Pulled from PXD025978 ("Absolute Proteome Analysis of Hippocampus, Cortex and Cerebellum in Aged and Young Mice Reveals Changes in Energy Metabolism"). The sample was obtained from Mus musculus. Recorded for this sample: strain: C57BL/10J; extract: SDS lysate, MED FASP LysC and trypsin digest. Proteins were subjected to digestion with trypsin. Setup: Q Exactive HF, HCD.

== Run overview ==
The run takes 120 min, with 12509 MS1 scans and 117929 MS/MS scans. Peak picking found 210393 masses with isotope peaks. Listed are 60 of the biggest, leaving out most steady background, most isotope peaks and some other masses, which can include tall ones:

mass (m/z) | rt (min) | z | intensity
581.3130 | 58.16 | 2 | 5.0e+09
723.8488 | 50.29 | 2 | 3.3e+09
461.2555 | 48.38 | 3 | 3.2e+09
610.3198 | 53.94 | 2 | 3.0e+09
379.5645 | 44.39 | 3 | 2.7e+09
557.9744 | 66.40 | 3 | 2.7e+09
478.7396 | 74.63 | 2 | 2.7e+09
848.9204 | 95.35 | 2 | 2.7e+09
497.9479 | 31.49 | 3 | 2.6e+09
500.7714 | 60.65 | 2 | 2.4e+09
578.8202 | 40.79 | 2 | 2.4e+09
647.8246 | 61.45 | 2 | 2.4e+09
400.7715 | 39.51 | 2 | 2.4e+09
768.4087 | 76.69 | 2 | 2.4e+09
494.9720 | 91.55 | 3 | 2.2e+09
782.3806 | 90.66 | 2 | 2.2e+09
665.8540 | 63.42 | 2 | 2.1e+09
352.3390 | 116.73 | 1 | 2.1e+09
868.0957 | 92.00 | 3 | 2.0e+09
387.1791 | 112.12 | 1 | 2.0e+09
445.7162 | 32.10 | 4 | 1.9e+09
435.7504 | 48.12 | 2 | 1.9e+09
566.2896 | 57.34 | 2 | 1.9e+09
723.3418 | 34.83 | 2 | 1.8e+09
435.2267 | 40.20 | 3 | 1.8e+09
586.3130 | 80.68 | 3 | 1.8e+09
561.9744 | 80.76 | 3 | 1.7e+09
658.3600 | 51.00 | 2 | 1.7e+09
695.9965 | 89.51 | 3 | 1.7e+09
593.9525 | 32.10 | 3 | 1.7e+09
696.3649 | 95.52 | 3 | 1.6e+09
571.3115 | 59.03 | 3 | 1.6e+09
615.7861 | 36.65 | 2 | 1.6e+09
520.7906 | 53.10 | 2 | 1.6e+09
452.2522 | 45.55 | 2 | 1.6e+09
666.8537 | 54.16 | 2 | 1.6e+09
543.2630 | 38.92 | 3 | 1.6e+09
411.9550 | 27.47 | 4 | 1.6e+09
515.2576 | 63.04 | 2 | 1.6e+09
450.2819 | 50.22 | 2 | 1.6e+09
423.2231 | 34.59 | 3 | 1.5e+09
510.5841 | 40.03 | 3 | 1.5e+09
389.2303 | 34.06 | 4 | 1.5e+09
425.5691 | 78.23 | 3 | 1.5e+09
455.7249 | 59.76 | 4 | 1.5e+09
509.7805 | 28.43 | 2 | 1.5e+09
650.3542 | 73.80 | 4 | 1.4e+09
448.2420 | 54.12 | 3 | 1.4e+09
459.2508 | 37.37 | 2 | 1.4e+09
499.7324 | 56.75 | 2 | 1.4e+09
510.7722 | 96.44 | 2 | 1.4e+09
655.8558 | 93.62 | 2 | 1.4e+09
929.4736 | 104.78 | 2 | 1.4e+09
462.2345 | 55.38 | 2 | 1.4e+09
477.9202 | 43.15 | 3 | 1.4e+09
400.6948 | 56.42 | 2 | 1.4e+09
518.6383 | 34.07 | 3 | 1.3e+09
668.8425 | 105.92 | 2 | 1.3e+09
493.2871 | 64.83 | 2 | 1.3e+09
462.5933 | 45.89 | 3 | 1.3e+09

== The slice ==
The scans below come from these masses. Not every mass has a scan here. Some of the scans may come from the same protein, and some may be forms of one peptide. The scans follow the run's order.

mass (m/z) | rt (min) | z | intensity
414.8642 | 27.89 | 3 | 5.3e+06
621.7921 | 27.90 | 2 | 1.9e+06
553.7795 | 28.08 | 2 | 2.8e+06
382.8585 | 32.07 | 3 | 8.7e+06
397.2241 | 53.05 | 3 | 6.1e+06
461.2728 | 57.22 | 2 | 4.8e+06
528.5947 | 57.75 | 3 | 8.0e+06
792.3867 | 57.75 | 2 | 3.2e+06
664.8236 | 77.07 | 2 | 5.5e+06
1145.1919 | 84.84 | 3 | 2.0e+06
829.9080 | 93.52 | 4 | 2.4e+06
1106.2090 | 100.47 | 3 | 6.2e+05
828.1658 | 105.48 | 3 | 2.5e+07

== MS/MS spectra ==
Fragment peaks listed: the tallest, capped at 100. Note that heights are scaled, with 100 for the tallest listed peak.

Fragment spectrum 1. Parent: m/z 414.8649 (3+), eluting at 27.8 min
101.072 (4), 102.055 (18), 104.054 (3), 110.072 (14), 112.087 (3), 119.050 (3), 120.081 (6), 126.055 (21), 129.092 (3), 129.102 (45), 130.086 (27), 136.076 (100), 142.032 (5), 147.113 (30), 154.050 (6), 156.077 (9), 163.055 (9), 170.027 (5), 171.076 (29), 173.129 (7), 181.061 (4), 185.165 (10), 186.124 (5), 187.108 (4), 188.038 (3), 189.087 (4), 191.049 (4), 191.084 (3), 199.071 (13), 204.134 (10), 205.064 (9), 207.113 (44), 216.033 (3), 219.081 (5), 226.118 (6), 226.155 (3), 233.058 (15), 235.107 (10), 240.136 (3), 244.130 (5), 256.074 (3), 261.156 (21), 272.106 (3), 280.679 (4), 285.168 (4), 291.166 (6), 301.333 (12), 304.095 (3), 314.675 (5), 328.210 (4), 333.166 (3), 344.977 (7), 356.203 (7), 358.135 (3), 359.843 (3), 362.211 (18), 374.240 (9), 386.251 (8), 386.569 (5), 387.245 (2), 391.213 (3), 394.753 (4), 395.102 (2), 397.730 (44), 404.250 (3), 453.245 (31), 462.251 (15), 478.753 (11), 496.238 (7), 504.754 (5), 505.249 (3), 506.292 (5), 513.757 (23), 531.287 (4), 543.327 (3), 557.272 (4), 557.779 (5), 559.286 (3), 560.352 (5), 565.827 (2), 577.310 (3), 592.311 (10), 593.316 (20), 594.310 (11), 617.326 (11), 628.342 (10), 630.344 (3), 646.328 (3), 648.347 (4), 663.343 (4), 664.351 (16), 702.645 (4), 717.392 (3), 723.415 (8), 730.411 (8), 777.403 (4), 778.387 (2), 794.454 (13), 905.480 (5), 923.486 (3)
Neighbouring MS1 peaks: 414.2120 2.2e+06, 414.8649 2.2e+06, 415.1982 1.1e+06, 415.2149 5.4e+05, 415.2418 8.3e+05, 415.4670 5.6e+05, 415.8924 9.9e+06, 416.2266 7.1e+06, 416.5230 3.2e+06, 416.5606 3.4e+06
Peak identities: y1 at 147.113 | y2 at 204.134 | y3 at 291.166 | y4 at 404.250 | y5 at 560.352 | y5++ at 280.679 | y6 at 723.415 | y6++ at 362.211 | y7 at 794.454 | y7++ at 397.730 | y8 at 923.486 | y8++ at 462.251 | y9++ at 513.757 | y10++ at 557.272 | y1-H2O at 129.102 | y1-NH3 at 130.086 | y2-H2O at 186.124 | y2-NH3 at 187.108 | y5-NH3 at 543.327 | y8-H2O at 905.480 | y8-H2O++ at 453.245 | y9-H2O++ at 504.754 | b2-H2O at 199.071 | a1 at 102.055 | a2 at 189.087 | internal SC-CO at 163.055 | internal SC at 191.049 | internal CE-CO at 205.064 | internal AY-CO at 207.113 | internal CE at 233.058 | internal AY at 235.107 | internal CEA at 304.095 | imm. R-NH3 at 112.087 | imm. Y at 136.076 | y10++ M+1 at 557.779
Proposed peptide: ESCEAYRLSGK 99%

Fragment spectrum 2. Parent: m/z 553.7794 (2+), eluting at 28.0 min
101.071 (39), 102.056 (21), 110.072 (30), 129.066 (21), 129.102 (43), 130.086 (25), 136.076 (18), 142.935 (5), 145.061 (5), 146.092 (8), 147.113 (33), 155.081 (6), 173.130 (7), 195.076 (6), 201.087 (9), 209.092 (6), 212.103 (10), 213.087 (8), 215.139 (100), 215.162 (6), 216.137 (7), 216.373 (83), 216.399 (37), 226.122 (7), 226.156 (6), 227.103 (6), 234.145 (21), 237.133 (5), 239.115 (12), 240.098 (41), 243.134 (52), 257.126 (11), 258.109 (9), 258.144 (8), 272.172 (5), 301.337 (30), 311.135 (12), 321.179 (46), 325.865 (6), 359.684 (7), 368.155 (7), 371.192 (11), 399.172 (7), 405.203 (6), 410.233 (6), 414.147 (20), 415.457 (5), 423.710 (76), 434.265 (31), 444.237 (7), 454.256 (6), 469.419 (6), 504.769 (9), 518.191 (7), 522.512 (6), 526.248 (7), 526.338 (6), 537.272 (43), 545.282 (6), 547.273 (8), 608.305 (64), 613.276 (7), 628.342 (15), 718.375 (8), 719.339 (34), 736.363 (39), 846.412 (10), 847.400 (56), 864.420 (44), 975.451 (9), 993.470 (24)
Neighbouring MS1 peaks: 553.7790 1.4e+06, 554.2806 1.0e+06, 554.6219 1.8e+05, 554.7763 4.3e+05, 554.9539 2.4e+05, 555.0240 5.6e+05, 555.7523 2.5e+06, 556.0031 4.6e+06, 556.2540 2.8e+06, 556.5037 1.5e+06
Peak identities: y1 at 147.113 | y2 at 234.145 | y3 at 321.179 | y4 at 434.265 | y5 at 537.272 | y6 at 608.305 | y7 at 736.363 | y8 at 864.420 | y9 at 993.470 | b2 at 243.134 | b3 at 371.192 | y1-H2O at 129.102 | y1-NH3 at 130.086 | y2-H2O at 216.137 | y7-NH3 at 719.339 | y7-H2O++ at 359.684 | y8-H2O at 846.412 | y8-NH3 at 847.400 | y8-H2O++ at 423.710 | y9-H2O at 975.451 | a2 at 215.139 | internal EQ-H2O at 240.098 | internal QQ at 257.126 | internal EQ at 258.109 | imm. Q at 101.071 | imm. E at 102.056
Proposed peptide: LEQQACLSSK 99%

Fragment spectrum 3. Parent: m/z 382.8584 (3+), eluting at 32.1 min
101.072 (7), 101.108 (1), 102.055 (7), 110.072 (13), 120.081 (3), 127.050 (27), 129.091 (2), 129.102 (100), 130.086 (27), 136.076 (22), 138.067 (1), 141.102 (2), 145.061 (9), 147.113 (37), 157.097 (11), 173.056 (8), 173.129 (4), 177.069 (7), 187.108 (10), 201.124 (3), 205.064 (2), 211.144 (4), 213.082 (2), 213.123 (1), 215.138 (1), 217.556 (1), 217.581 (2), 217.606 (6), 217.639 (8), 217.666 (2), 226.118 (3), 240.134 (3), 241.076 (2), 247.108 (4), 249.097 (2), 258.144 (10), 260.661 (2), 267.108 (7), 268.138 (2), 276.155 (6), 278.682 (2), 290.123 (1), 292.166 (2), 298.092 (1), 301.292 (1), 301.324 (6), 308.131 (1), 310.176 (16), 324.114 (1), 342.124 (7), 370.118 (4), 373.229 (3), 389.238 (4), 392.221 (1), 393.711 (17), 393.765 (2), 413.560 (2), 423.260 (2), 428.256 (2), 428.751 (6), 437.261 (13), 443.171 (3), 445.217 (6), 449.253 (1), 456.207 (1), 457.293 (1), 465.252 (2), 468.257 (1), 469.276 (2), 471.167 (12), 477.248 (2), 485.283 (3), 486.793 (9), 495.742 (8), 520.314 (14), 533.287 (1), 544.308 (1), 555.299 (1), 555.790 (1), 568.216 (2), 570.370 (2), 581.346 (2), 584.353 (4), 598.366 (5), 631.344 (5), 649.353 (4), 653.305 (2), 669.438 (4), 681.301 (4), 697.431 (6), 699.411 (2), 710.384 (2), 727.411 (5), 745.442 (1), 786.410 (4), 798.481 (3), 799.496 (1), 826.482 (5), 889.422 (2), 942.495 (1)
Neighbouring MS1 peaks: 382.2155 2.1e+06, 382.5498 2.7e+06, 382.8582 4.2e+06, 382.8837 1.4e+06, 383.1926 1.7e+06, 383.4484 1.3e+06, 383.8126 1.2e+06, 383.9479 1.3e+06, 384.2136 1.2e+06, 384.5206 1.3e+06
Peak identities: y1 at 147.113 | y2 at 310.176 | y3 at 423.260 | y4 at 520.314 | y4++ at 260.661 | y5 at 649.353 | y6 at 786.410 | y6++ at 393.711 | y7 at 889.422 | y7++ at 445.217 | y8++ at 495.742 | b2 at 157.097 | b3 at 258.144 | y1-NH3 at 130.086 | y2-H2O at 292.166 | y5-H2O at 631.344 | b3-H2O at 240.134 | a2 at 129.102 | internal VT-CO at 173.129 | internal TC-CO at 177.069 | internal VT at 201.124 | internal TC at 205.064 | internal PL at 211.144 | internal CH-CO at 213.082 | internal CH at 241.076 | internal HE-H2O at 249.097 | internal HE at 267.108 | internal TCH-H2O at 324.114 | internal TCH at 342.124 | internal CHE at 370.118 | internal TCHE at 471.167 | internal HEPL at 477.248 | imm. K at 101.108 | imm. E at 102.055 | imm. H at 110.072 | imm. Y at 136.076
Proposed peptide: GVTCHEPLYK 99%

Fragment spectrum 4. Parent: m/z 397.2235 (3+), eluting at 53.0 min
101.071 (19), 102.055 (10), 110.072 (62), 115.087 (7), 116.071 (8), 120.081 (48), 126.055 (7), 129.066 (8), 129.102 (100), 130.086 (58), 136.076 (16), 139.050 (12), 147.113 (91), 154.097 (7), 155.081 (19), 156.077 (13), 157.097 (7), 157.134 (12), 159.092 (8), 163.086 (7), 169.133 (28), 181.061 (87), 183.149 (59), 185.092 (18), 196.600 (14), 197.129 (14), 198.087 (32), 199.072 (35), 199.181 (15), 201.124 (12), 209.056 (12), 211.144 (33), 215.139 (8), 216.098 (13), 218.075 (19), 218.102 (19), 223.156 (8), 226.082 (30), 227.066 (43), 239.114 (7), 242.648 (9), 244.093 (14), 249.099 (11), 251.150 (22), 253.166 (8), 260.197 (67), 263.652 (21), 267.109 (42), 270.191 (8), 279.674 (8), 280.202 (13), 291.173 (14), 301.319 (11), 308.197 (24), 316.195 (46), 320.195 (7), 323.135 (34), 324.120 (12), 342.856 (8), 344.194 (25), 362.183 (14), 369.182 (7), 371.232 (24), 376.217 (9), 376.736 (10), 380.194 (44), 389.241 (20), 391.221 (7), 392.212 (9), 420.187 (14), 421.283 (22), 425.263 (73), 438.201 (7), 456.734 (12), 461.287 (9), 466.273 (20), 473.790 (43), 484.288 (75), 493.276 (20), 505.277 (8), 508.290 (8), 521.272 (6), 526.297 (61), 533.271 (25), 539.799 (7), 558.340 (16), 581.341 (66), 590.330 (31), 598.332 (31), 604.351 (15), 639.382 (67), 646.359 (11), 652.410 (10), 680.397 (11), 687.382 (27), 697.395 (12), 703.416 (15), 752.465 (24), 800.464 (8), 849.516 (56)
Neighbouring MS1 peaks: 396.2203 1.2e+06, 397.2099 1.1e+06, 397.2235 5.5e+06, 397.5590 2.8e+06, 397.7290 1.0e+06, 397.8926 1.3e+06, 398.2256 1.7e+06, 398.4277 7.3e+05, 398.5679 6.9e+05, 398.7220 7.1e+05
Peak identities: y1 at 147.113 | y2 at 260.197 | y3 at 389.241 | y4 at 526.297 | y4++ at 263.652 | y5 at 639.382 | y5++ at 320.195 | y6 at 752.465 | y6++ at 376.736 | y7 at 849.516 | y7++ at 425.263 | y8++ at 473.790 | y8+++ at 316.195 | b2 at 244.093 | b4 at 438.201 | y1-H2O at 129.102 | y1-NH3 at 130.086 | y3-H2O at 371.232 | y4-H2O at 508.290 | b2-H2O at 226.082 | b2-NH3 at 227.066 | b3-H2O at 323.135 | b3-NH3 at 324.120 | b4-H2O at 420.187 | b5-H2O at 533.271 | b6-H2O at 646.359 | b7-H2O++ at 392.212 | b8-H2O++ at 456.734 | a1 at 101.071 | a2 at 216.098 | parent-H2O+++ at 391.221 | internal PPI at 308.197 | internal IHE-H2O at 362.183 | internal IHE at 380.194 | internal PPII at 421.283 | internal PIIH at 461.287 | internal IIHE at 493.276 | internal PPIIH at 558.340 | internal PIIHE at 590.330 | internal PPIIHE at 687.382 | internal PIIHEL at 703.416 | imm. E at 102.055 | imm. H at 110.072
Proposed peptide: QDPPIIHELK 99%

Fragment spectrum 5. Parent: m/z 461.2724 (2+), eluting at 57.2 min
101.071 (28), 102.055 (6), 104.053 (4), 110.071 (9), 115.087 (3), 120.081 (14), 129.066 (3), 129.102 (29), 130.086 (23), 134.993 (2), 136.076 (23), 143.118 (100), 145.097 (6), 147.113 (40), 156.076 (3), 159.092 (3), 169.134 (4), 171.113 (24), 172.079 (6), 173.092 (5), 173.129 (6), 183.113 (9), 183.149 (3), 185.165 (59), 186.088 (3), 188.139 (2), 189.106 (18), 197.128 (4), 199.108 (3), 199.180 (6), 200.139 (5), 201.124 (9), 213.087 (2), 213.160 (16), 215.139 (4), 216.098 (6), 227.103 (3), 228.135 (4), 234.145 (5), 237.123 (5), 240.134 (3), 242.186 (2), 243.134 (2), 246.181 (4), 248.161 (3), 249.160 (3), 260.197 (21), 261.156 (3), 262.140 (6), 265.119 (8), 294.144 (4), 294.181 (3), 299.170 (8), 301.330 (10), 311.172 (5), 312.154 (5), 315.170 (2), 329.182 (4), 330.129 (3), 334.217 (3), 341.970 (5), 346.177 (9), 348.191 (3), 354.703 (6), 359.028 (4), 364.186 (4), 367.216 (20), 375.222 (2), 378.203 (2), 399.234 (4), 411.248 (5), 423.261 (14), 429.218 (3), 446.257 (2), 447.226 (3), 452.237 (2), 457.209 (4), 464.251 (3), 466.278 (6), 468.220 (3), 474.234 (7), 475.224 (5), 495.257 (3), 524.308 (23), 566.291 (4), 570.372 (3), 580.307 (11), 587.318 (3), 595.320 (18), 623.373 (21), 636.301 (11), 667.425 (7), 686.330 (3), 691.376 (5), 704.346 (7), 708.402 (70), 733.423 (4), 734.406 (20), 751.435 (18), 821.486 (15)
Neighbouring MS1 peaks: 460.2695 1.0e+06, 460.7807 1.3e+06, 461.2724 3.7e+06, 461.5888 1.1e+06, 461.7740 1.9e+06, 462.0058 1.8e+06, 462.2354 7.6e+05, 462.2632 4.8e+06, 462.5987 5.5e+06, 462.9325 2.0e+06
Peak identities: no assignments
Proposed peptide: no peptide assigned

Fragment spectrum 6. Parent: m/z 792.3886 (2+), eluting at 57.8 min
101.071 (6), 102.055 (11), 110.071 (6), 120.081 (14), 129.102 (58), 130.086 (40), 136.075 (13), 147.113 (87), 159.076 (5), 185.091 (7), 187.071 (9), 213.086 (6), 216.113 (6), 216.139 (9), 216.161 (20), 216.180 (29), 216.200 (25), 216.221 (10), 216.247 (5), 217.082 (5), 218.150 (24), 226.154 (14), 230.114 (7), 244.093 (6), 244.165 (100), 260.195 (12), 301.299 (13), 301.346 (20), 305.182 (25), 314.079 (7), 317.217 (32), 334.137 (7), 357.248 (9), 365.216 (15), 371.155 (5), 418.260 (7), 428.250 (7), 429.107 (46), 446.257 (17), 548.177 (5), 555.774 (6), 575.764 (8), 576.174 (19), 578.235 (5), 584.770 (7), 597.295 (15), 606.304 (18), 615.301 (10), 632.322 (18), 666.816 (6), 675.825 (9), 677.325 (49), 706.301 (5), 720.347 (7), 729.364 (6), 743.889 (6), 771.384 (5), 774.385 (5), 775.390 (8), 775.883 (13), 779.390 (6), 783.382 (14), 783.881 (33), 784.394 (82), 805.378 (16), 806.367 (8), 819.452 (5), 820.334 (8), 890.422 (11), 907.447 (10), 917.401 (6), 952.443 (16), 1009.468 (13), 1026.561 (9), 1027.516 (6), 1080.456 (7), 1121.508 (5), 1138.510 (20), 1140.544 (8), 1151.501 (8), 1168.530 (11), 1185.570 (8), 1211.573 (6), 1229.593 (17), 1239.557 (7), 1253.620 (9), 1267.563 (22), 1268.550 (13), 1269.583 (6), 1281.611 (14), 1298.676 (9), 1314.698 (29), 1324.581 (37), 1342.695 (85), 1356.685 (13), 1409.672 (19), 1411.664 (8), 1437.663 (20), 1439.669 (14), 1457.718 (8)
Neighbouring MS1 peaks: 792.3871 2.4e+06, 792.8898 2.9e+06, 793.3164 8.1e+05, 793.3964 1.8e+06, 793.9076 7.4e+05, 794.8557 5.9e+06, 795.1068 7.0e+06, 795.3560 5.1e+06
Peak identities: y1 at 147.113 | y2 at 260.195 | y3 at 317.217 | y4 at 446.257 | y6 at 632.322 | y7 at 779.390 | y8 at 907.447 | b5 at 677.325 | b6 at 805.378 | b7 at 952.443 | b8 at 1009.468 | b9 at 1138.510 | b10 at 1267.563 | b11 at 1324.581 | b12 at 1437.663 | y1-H2O at 129.102 | y1-NH3 at 130.086 | y4-H2O at 428.250 | y6-NH3 at 615.301 | y8-NH3 at 890.422 | a10 at 1239.557 | parent-H2O++ at 783.382 | internal FGE at 334.137 | imm. Q at 101.071 | imm. E at 102.055 | imm. F at 120.081 | imm. Y at 136.075
Proposed peptide: REIYDQFGEEGLK 99%

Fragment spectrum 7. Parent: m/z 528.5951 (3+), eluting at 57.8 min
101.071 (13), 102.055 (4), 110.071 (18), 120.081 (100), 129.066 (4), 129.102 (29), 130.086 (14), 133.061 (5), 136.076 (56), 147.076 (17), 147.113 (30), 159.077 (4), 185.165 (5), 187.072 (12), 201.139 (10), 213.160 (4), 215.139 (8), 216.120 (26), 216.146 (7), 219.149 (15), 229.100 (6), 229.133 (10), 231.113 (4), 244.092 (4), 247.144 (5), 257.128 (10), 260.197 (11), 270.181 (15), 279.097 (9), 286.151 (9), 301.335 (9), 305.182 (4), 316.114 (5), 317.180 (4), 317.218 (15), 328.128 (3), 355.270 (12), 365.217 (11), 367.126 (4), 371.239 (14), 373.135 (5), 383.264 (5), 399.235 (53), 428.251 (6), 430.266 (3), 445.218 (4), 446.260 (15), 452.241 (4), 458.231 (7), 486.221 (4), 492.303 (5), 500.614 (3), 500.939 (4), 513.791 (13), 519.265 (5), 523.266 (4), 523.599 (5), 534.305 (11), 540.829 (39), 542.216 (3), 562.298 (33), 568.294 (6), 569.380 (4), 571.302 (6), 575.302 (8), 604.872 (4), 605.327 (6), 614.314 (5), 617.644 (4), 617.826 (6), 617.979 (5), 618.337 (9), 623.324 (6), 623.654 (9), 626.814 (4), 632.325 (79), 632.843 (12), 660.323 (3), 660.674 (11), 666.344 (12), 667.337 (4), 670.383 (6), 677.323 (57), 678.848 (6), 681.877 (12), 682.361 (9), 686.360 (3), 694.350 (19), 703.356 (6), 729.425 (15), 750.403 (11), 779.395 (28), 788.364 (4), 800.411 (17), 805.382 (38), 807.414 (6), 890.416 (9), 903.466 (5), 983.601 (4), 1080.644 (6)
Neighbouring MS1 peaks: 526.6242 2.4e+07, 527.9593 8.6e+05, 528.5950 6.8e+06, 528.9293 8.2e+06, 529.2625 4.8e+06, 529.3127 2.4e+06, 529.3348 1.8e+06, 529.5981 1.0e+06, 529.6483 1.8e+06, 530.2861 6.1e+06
Same neutral mass as scan 6, in a different charge state and at about the same time. Recurring here: that scan's b5, b6, y1, y2, y3, y4, y6 and y7.
Peak identities: y1 at 147.113 | y2 at 260.197 | y3 at 317.218 | y4 at 446.260 | y5 at 575.302 | y6 at 632.325 | y7 at 779.395 | b2 at 286.151 | b3 at 399.235 | b4 at 562.298 | b5 at 677.323 | b6 at 805.382 | y1-H2O at 129.102 | y1-NH3 at 130.086 | y4-H2O at 428.251 | y6-H2O at 614.314 | b6-NH3 at 788.364 | a3 at 371.239 | a4 at 534.305 | internal GE-CO at 159.077 | internal GE at 187.072 | internal DQ at 244.092 | internal YD at 279.097 | internal GEE at 316.114 | internal GEEG at 373.135 | imm. Q at 101.071 | imm. E at 102.055 | imm. F at 120.081 | imm. Y at 136.076
Proposed peptide: REIYDQFGEEGLK 99%

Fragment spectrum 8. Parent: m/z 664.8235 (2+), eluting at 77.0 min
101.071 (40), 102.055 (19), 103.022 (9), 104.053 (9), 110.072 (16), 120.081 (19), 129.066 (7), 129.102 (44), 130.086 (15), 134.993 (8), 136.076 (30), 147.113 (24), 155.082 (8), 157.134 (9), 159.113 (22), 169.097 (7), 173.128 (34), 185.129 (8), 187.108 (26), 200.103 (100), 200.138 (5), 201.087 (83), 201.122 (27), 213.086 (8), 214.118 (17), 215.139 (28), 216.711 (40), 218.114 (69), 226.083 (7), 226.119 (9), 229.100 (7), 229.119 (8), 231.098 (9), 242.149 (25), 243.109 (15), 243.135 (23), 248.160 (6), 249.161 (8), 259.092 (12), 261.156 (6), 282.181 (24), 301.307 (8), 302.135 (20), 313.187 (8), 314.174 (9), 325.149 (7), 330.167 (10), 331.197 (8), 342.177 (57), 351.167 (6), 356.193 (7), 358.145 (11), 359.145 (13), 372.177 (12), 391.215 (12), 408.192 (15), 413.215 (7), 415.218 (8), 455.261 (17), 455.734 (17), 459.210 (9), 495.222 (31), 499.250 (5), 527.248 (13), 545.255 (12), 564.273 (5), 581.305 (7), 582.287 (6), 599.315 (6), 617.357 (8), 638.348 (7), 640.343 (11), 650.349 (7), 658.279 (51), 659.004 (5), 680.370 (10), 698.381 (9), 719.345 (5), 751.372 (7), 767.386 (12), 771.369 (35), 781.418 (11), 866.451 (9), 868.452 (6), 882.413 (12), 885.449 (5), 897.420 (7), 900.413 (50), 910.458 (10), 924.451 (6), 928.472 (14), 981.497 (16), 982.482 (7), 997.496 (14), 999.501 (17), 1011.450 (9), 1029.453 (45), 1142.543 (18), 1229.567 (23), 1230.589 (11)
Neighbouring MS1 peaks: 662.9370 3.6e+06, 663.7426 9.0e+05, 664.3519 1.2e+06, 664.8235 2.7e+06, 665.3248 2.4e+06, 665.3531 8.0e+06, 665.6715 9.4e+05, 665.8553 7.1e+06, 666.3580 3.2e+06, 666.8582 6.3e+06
Peak identities: y1 at 147.113 | y2 at 248.160 | y3 at 351.167 | y4 at 408.192 | y5 at 495.222 | y6 at 658.279 | y7 at 771.369 | y8 at 900.413 | y9 at 1029.453 | y10 at 1142.543 | y11 at 1229.567 | b2 at 187.108 | y1-H2O at 129.102 | y1-NH3 at 130.086 | y9-H2O at 1011.450 | b2-H2O at 169.097 | b3-H2O at 282.181 | a2 at 159.113 | internal SLE at 330.167 | internal LEE at 372.177 | internal SLEE at 459.210 | imm. E at 102.055 | imm. Y at 136.076
Proposed peptide: VSLEEIYSGCTK 99%

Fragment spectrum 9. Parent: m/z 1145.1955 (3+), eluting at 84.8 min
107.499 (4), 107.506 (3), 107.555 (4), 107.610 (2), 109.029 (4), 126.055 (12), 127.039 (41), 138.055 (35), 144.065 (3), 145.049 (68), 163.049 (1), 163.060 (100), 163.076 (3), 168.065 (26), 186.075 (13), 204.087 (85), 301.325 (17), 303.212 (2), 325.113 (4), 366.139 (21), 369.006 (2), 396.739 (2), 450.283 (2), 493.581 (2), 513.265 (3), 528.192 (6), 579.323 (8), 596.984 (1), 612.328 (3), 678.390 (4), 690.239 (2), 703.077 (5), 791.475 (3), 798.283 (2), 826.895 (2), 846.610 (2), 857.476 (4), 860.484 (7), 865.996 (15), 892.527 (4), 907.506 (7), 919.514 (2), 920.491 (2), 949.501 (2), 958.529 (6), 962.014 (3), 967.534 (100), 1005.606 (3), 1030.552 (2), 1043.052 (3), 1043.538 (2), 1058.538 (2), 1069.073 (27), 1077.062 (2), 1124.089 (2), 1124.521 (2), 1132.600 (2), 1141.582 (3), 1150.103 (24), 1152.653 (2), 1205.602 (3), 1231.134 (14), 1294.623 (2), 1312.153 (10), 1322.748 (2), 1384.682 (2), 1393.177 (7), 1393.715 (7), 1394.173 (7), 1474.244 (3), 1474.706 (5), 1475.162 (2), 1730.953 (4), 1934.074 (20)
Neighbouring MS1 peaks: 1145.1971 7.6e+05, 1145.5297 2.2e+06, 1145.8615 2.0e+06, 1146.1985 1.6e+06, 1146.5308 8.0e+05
Peak identities: y2 at 303.212 | y3 at 450.283 | y4 at 579.323 | y5 at 678.390 | y6 at 791.475 | y7 at 892.527 | y8 at 1005.606 | b5 at 513.265 | b6 at 612.328 | b11 at 1152.653 | HexNAc fragment oxonium at 138.055 | HexNAc fragment oxonium at 144.065 | HexNAc-2H2O oxonium at 168.065 | HexNAc-H2O oxonium at 186.075 | HexNAc oxonium at 204.087 | HexHexNAc oxonium at 366.139 | Hex2HexNAc oxonium at 528.192 | Y0++ at 865.996 | Y1++ at 967.534 | Y2++ at 1069.073 | Y3++ at 1150.103 | Y4++ at 1231.134 | Y5++ at 1312.153 | Y0 at 1730.953 | Y1 at 1934.074
Proposed peptide: VDGQLVN[+1702.5813]LTLVEFRK 90%

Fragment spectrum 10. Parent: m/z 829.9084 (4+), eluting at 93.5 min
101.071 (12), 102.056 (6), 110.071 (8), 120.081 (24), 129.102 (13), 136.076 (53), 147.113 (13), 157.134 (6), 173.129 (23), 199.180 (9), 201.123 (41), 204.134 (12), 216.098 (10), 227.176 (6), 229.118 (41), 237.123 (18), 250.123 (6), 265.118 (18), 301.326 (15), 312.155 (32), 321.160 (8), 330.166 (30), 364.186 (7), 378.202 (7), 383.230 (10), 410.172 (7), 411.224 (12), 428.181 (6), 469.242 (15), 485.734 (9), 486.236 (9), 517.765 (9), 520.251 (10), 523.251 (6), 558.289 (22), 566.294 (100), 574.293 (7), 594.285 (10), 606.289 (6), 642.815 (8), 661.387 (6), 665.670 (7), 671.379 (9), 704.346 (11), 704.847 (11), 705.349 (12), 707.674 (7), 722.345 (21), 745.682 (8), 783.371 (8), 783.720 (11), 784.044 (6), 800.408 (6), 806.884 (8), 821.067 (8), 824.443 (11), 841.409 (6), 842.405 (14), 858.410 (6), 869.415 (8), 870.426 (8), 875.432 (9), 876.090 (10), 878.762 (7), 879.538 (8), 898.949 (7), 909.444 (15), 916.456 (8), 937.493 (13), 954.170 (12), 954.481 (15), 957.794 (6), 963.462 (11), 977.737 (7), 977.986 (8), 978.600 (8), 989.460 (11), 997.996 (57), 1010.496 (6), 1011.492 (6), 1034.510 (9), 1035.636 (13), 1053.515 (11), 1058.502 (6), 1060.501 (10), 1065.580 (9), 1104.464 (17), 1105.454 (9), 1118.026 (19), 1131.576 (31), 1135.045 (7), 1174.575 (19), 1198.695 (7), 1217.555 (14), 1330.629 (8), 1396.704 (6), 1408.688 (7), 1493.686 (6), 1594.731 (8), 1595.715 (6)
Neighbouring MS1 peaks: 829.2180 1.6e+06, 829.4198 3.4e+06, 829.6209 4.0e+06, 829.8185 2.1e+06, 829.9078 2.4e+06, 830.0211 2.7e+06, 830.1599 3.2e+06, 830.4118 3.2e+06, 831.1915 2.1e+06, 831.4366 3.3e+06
Peak identities: y1 at 147.113 | y2 at 204.134 | y5 at 558.289 | y6 at 671.379 | y7 at 800.408 | y8++ at 469.242 | y9 at 1034.510 | y9++ at 517.765 | y10 at 1131.576 | y10++ at 566.294 | y19++ at 1060.501 | y20++ at 1118.026 | y20+++ at 745.682 | y21++ at 1174.575 | y21+++ at 783.371 | y22+++ at 821.067 | y23+++ at 875.432 | y25+++ at 963.462 | b2 at 229.118 | b3 at 330.166 | y1-H2O at 129.102 | b3-H2O at 312.155 | b4-H2O at 411.224 | b5-H2O at 574.293 | a2 at 201.123 | internal LL-CO at 199.180 | internal LL at 227.176 | internal YT-CO at 237.123 | internal YT at 265.118 | internal TVY at 364.186 | internal TYL at 378.202 | internal YTY-H2O at 410.172 | internal YTY at 428.181 | imm. Q at 101.071 | imm. E at 102.056 | imm. H at 110.071 | imm. Y at 136.076
Proposed peptide: VETVYTYLLDGESRLVCEDPPHELPQEGK 99%

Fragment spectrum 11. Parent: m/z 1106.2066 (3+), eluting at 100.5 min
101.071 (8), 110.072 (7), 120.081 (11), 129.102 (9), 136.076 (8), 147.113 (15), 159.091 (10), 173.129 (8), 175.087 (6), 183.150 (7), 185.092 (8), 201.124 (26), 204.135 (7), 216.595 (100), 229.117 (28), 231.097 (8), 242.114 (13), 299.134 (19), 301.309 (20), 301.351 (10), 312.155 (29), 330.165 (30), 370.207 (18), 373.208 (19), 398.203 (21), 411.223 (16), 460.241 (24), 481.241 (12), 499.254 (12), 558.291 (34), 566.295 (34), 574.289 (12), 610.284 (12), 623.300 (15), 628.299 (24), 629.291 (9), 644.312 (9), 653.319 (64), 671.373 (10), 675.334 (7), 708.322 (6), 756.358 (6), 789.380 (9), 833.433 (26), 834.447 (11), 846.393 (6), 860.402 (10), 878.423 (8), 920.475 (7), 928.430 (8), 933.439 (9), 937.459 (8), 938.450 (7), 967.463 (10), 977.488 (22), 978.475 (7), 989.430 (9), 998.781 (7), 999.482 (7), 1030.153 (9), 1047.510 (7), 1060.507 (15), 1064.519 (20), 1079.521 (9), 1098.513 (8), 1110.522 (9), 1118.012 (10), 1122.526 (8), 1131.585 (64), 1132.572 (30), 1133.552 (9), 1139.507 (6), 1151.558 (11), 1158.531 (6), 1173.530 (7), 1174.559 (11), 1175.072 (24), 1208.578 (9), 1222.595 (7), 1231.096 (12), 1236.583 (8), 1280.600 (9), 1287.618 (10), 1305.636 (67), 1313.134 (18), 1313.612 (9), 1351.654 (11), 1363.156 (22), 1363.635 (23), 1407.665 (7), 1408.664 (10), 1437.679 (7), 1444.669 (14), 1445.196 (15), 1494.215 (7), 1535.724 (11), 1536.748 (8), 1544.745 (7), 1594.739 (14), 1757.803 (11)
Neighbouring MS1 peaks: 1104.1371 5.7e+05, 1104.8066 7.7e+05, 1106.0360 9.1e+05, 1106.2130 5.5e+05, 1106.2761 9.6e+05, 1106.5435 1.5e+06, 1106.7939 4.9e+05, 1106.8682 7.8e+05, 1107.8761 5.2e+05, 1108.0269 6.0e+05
The same neutral mass as scan 10, at another charge, but 7 min later. Recurring here: that scan's y2, y5, y6, y10, y10++, y19++, y20++ and y21++.
Peak identities: y1 at 147.113 | y2 at 204.135 | y5 at 558.291 | y6 at 671.373 | y8 at 937.459 | y10 at 1131.585 | y10++ at 566.295 | y14++ at 789.380 | y17++ at 967.463 | y19++ at 1060.507 | y20++ at 1118.012 | y21++ at 1174.559 | y22++ at 1231.096 | y24++ at 1363.156 | y25++ at 1444.669 | y26++ at 1494.215 | y27++ at 1544.745 | b2 at 229.117 | b3 at 330.165 | y1-H2O at 129.102 | y8-H2O++ at 460.241 | y22-NH3++ at 1222.595 | y27-H2O++ at 1535.724 | b3-H2O at 312.155 | b4-H2O at 411.223 | b5-H2O at 574.289 | b6-H2O at 675.334 | b20-NH3++ at 1133.552 | a2 at 201.124 | imm. Q at 101.071 | imm. H at 110.072 | imm. Y at 136.076
Proposed peptide: VETVYTYLLDGESRLVCEDPPHELPQEGK 99%

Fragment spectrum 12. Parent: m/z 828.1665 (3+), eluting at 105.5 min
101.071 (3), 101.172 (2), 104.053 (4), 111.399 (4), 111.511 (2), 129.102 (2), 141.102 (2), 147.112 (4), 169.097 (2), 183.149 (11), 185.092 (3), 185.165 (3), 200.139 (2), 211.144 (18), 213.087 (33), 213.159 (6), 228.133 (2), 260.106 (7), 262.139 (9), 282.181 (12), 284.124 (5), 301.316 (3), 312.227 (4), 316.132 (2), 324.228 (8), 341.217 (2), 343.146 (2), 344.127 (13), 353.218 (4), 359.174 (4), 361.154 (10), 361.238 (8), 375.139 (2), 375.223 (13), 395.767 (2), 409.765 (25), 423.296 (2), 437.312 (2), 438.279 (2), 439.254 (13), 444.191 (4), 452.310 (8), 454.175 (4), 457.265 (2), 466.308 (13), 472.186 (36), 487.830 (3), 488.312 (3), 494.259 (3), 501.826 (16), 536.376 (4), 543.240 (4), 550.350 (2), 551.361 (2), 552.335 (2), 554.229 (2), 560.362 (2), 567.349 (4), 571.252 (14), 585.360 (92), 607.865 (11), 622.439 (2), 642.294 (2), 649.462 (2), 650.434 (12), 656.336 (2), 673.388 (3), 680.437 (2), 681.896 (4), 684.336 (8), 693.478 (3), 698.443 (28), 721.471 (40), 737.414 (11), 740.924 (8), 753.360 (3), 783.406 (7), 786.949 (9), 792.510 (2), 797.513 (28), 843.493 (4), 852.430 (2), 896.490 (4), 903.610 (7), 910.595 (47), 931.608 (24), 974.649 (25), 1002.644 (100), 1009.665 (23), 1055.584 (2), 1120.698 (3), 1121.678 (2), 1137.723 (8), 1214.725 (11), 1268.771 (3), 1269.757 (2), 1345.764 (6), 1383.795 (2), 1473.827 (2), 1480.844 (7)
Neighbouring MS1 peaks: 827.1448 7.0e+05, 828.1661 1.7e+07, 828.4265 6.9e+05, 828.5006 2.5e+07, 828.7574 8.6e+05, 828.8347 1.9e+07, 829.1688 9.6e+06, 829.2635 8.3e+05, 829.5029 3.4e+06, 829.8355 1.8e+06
Peak identities: y1 at 147.112 | y2 at 262.139 | y3 at 375.223 | y4 at 488.312 | y5 at 585.360 | y6 at 698.443 | y7 at 797.513 | y8 at 910.595 | y9 at 1009.665 | y10 at 1137.723 | y11 at 1268.771 | y12 at 1383.795 | y13 at 1480.844 | y13++ at 740.924 | b2 at 211.144 | b3 at 282.181 | b4 at 438.279 | b5 at 551.361 | b6 at 650.434 | b7 at 721.471 | b7++ at 361.238 | b8++ at 409.765 | b9 at 931.608 | b9++ at 466.308 | b10 at 1002.644 | b10++ at 501.826 | b11++ at 550.350 | b12 at 1214.725 | b12++ at 607.865 | b13 at 1345.764 | b13++ at 673.388 | b14 at 1473.827 | b14++ at 737.414 | b15++ at 786.949 | b16++ at 843.493 | y1-H2O at 129.102 | y5-H2O at 567.349 | y6-H2O at 680.437 | y10-NH3 at 1120.698 | y10-H2O++ at 560.362 | a2 at 183.149 | a6 at 622.439 | a7 at 693.478 | a9 at 903.610 | a10 at 974.649 | internal AP-CO at 141.102 | internal AP at 169.097 | internal PD-CO at 185.092 | internal LV-CO at 185.165 | internal QV-CO at 200.139 | internal PD at 213.087 | internal LV at 213.159 | internal QV at 228.133 | internal MQ at 260.106 | internal APD at 284.124 | internal VLV at 312.227 | internal IPL at 324.228 | internal QVL at 341.217 | internal PDM at 344.127 | internal APLA at 353.218 | internal MQV at 359.174 | internal LVIP at 423.296 | internal IPLL at 437.312 | internal PLLD at 439.254 | internal PDMQ at 472.186 | internal PLAPD at 494.259 | internal PDMQV at 571.252 | internal PDMQVL at 684.336 | imm. Q at 101.071 | imm. M at 104.053
Proposed peptide: PLARLVAPLAPDMQVLVIPLLDK 99%

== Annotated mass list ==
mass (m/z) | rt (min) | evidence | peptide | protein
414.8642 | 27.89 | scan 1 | ESCEAYRLSGK | Cntnap1
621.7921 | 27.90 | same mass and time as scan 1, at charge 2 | ESCEAYRLSGK | Cntnap1
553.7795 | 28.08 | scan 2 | LEQQACLSSK | Spock2
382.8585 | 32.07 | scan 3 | GVTCHEPLYK | Cntnap1
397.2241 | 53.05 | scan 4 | QDPPIIHELK | Dnajb4
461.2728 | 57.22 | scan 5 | no label | -
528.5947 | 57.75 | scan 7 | REIYDQFGEEGLK | Dnajb4
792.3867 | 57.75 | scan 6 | REIYDQFGEEGLK | Dnajb4
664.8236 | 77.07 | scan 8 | VSLEEIYSGCTK | Dnajb4 (or a close relative)
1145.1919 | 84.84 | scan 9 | VDGQLVN[+1702.5813]LTLVEFRK | Cntnap1
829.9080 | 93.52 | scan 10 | VETVYTYLLDGESRLVCEDPPHELPQEGK | Pde2a
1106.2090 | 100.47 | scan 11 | VETVYTYLLDGESRLVCEDPPHELPQEGK | Pde2a
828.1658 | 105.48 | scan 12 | PLARLVAPLAPDMQVLVIPLLDK | Pde2a

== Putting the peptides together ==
- Scans 1, 3 and 9: 3 peptides of Contactin-associated protein 1 (Cntnap1, O54991). These scans cover residues 513-527 and 574-594 of its 1385 residues.
- Scans 4, 6, 7 and 8: 3 peptides of DnaJ homolog subfamily B member 4 (Dnajb4, Q9D832). These scans cover residues 61-73 and 156-177 of its 337 residues. 1 of the peptides could also come from a close relative.
- Scans 10, 11 and 12: 2 peptides of cGMP-dependent 3',5'-cyclic phosphodiesterase (Pde2a, Q922S4). These scans cover residues 76-104 and 129-151 of its 939 residues.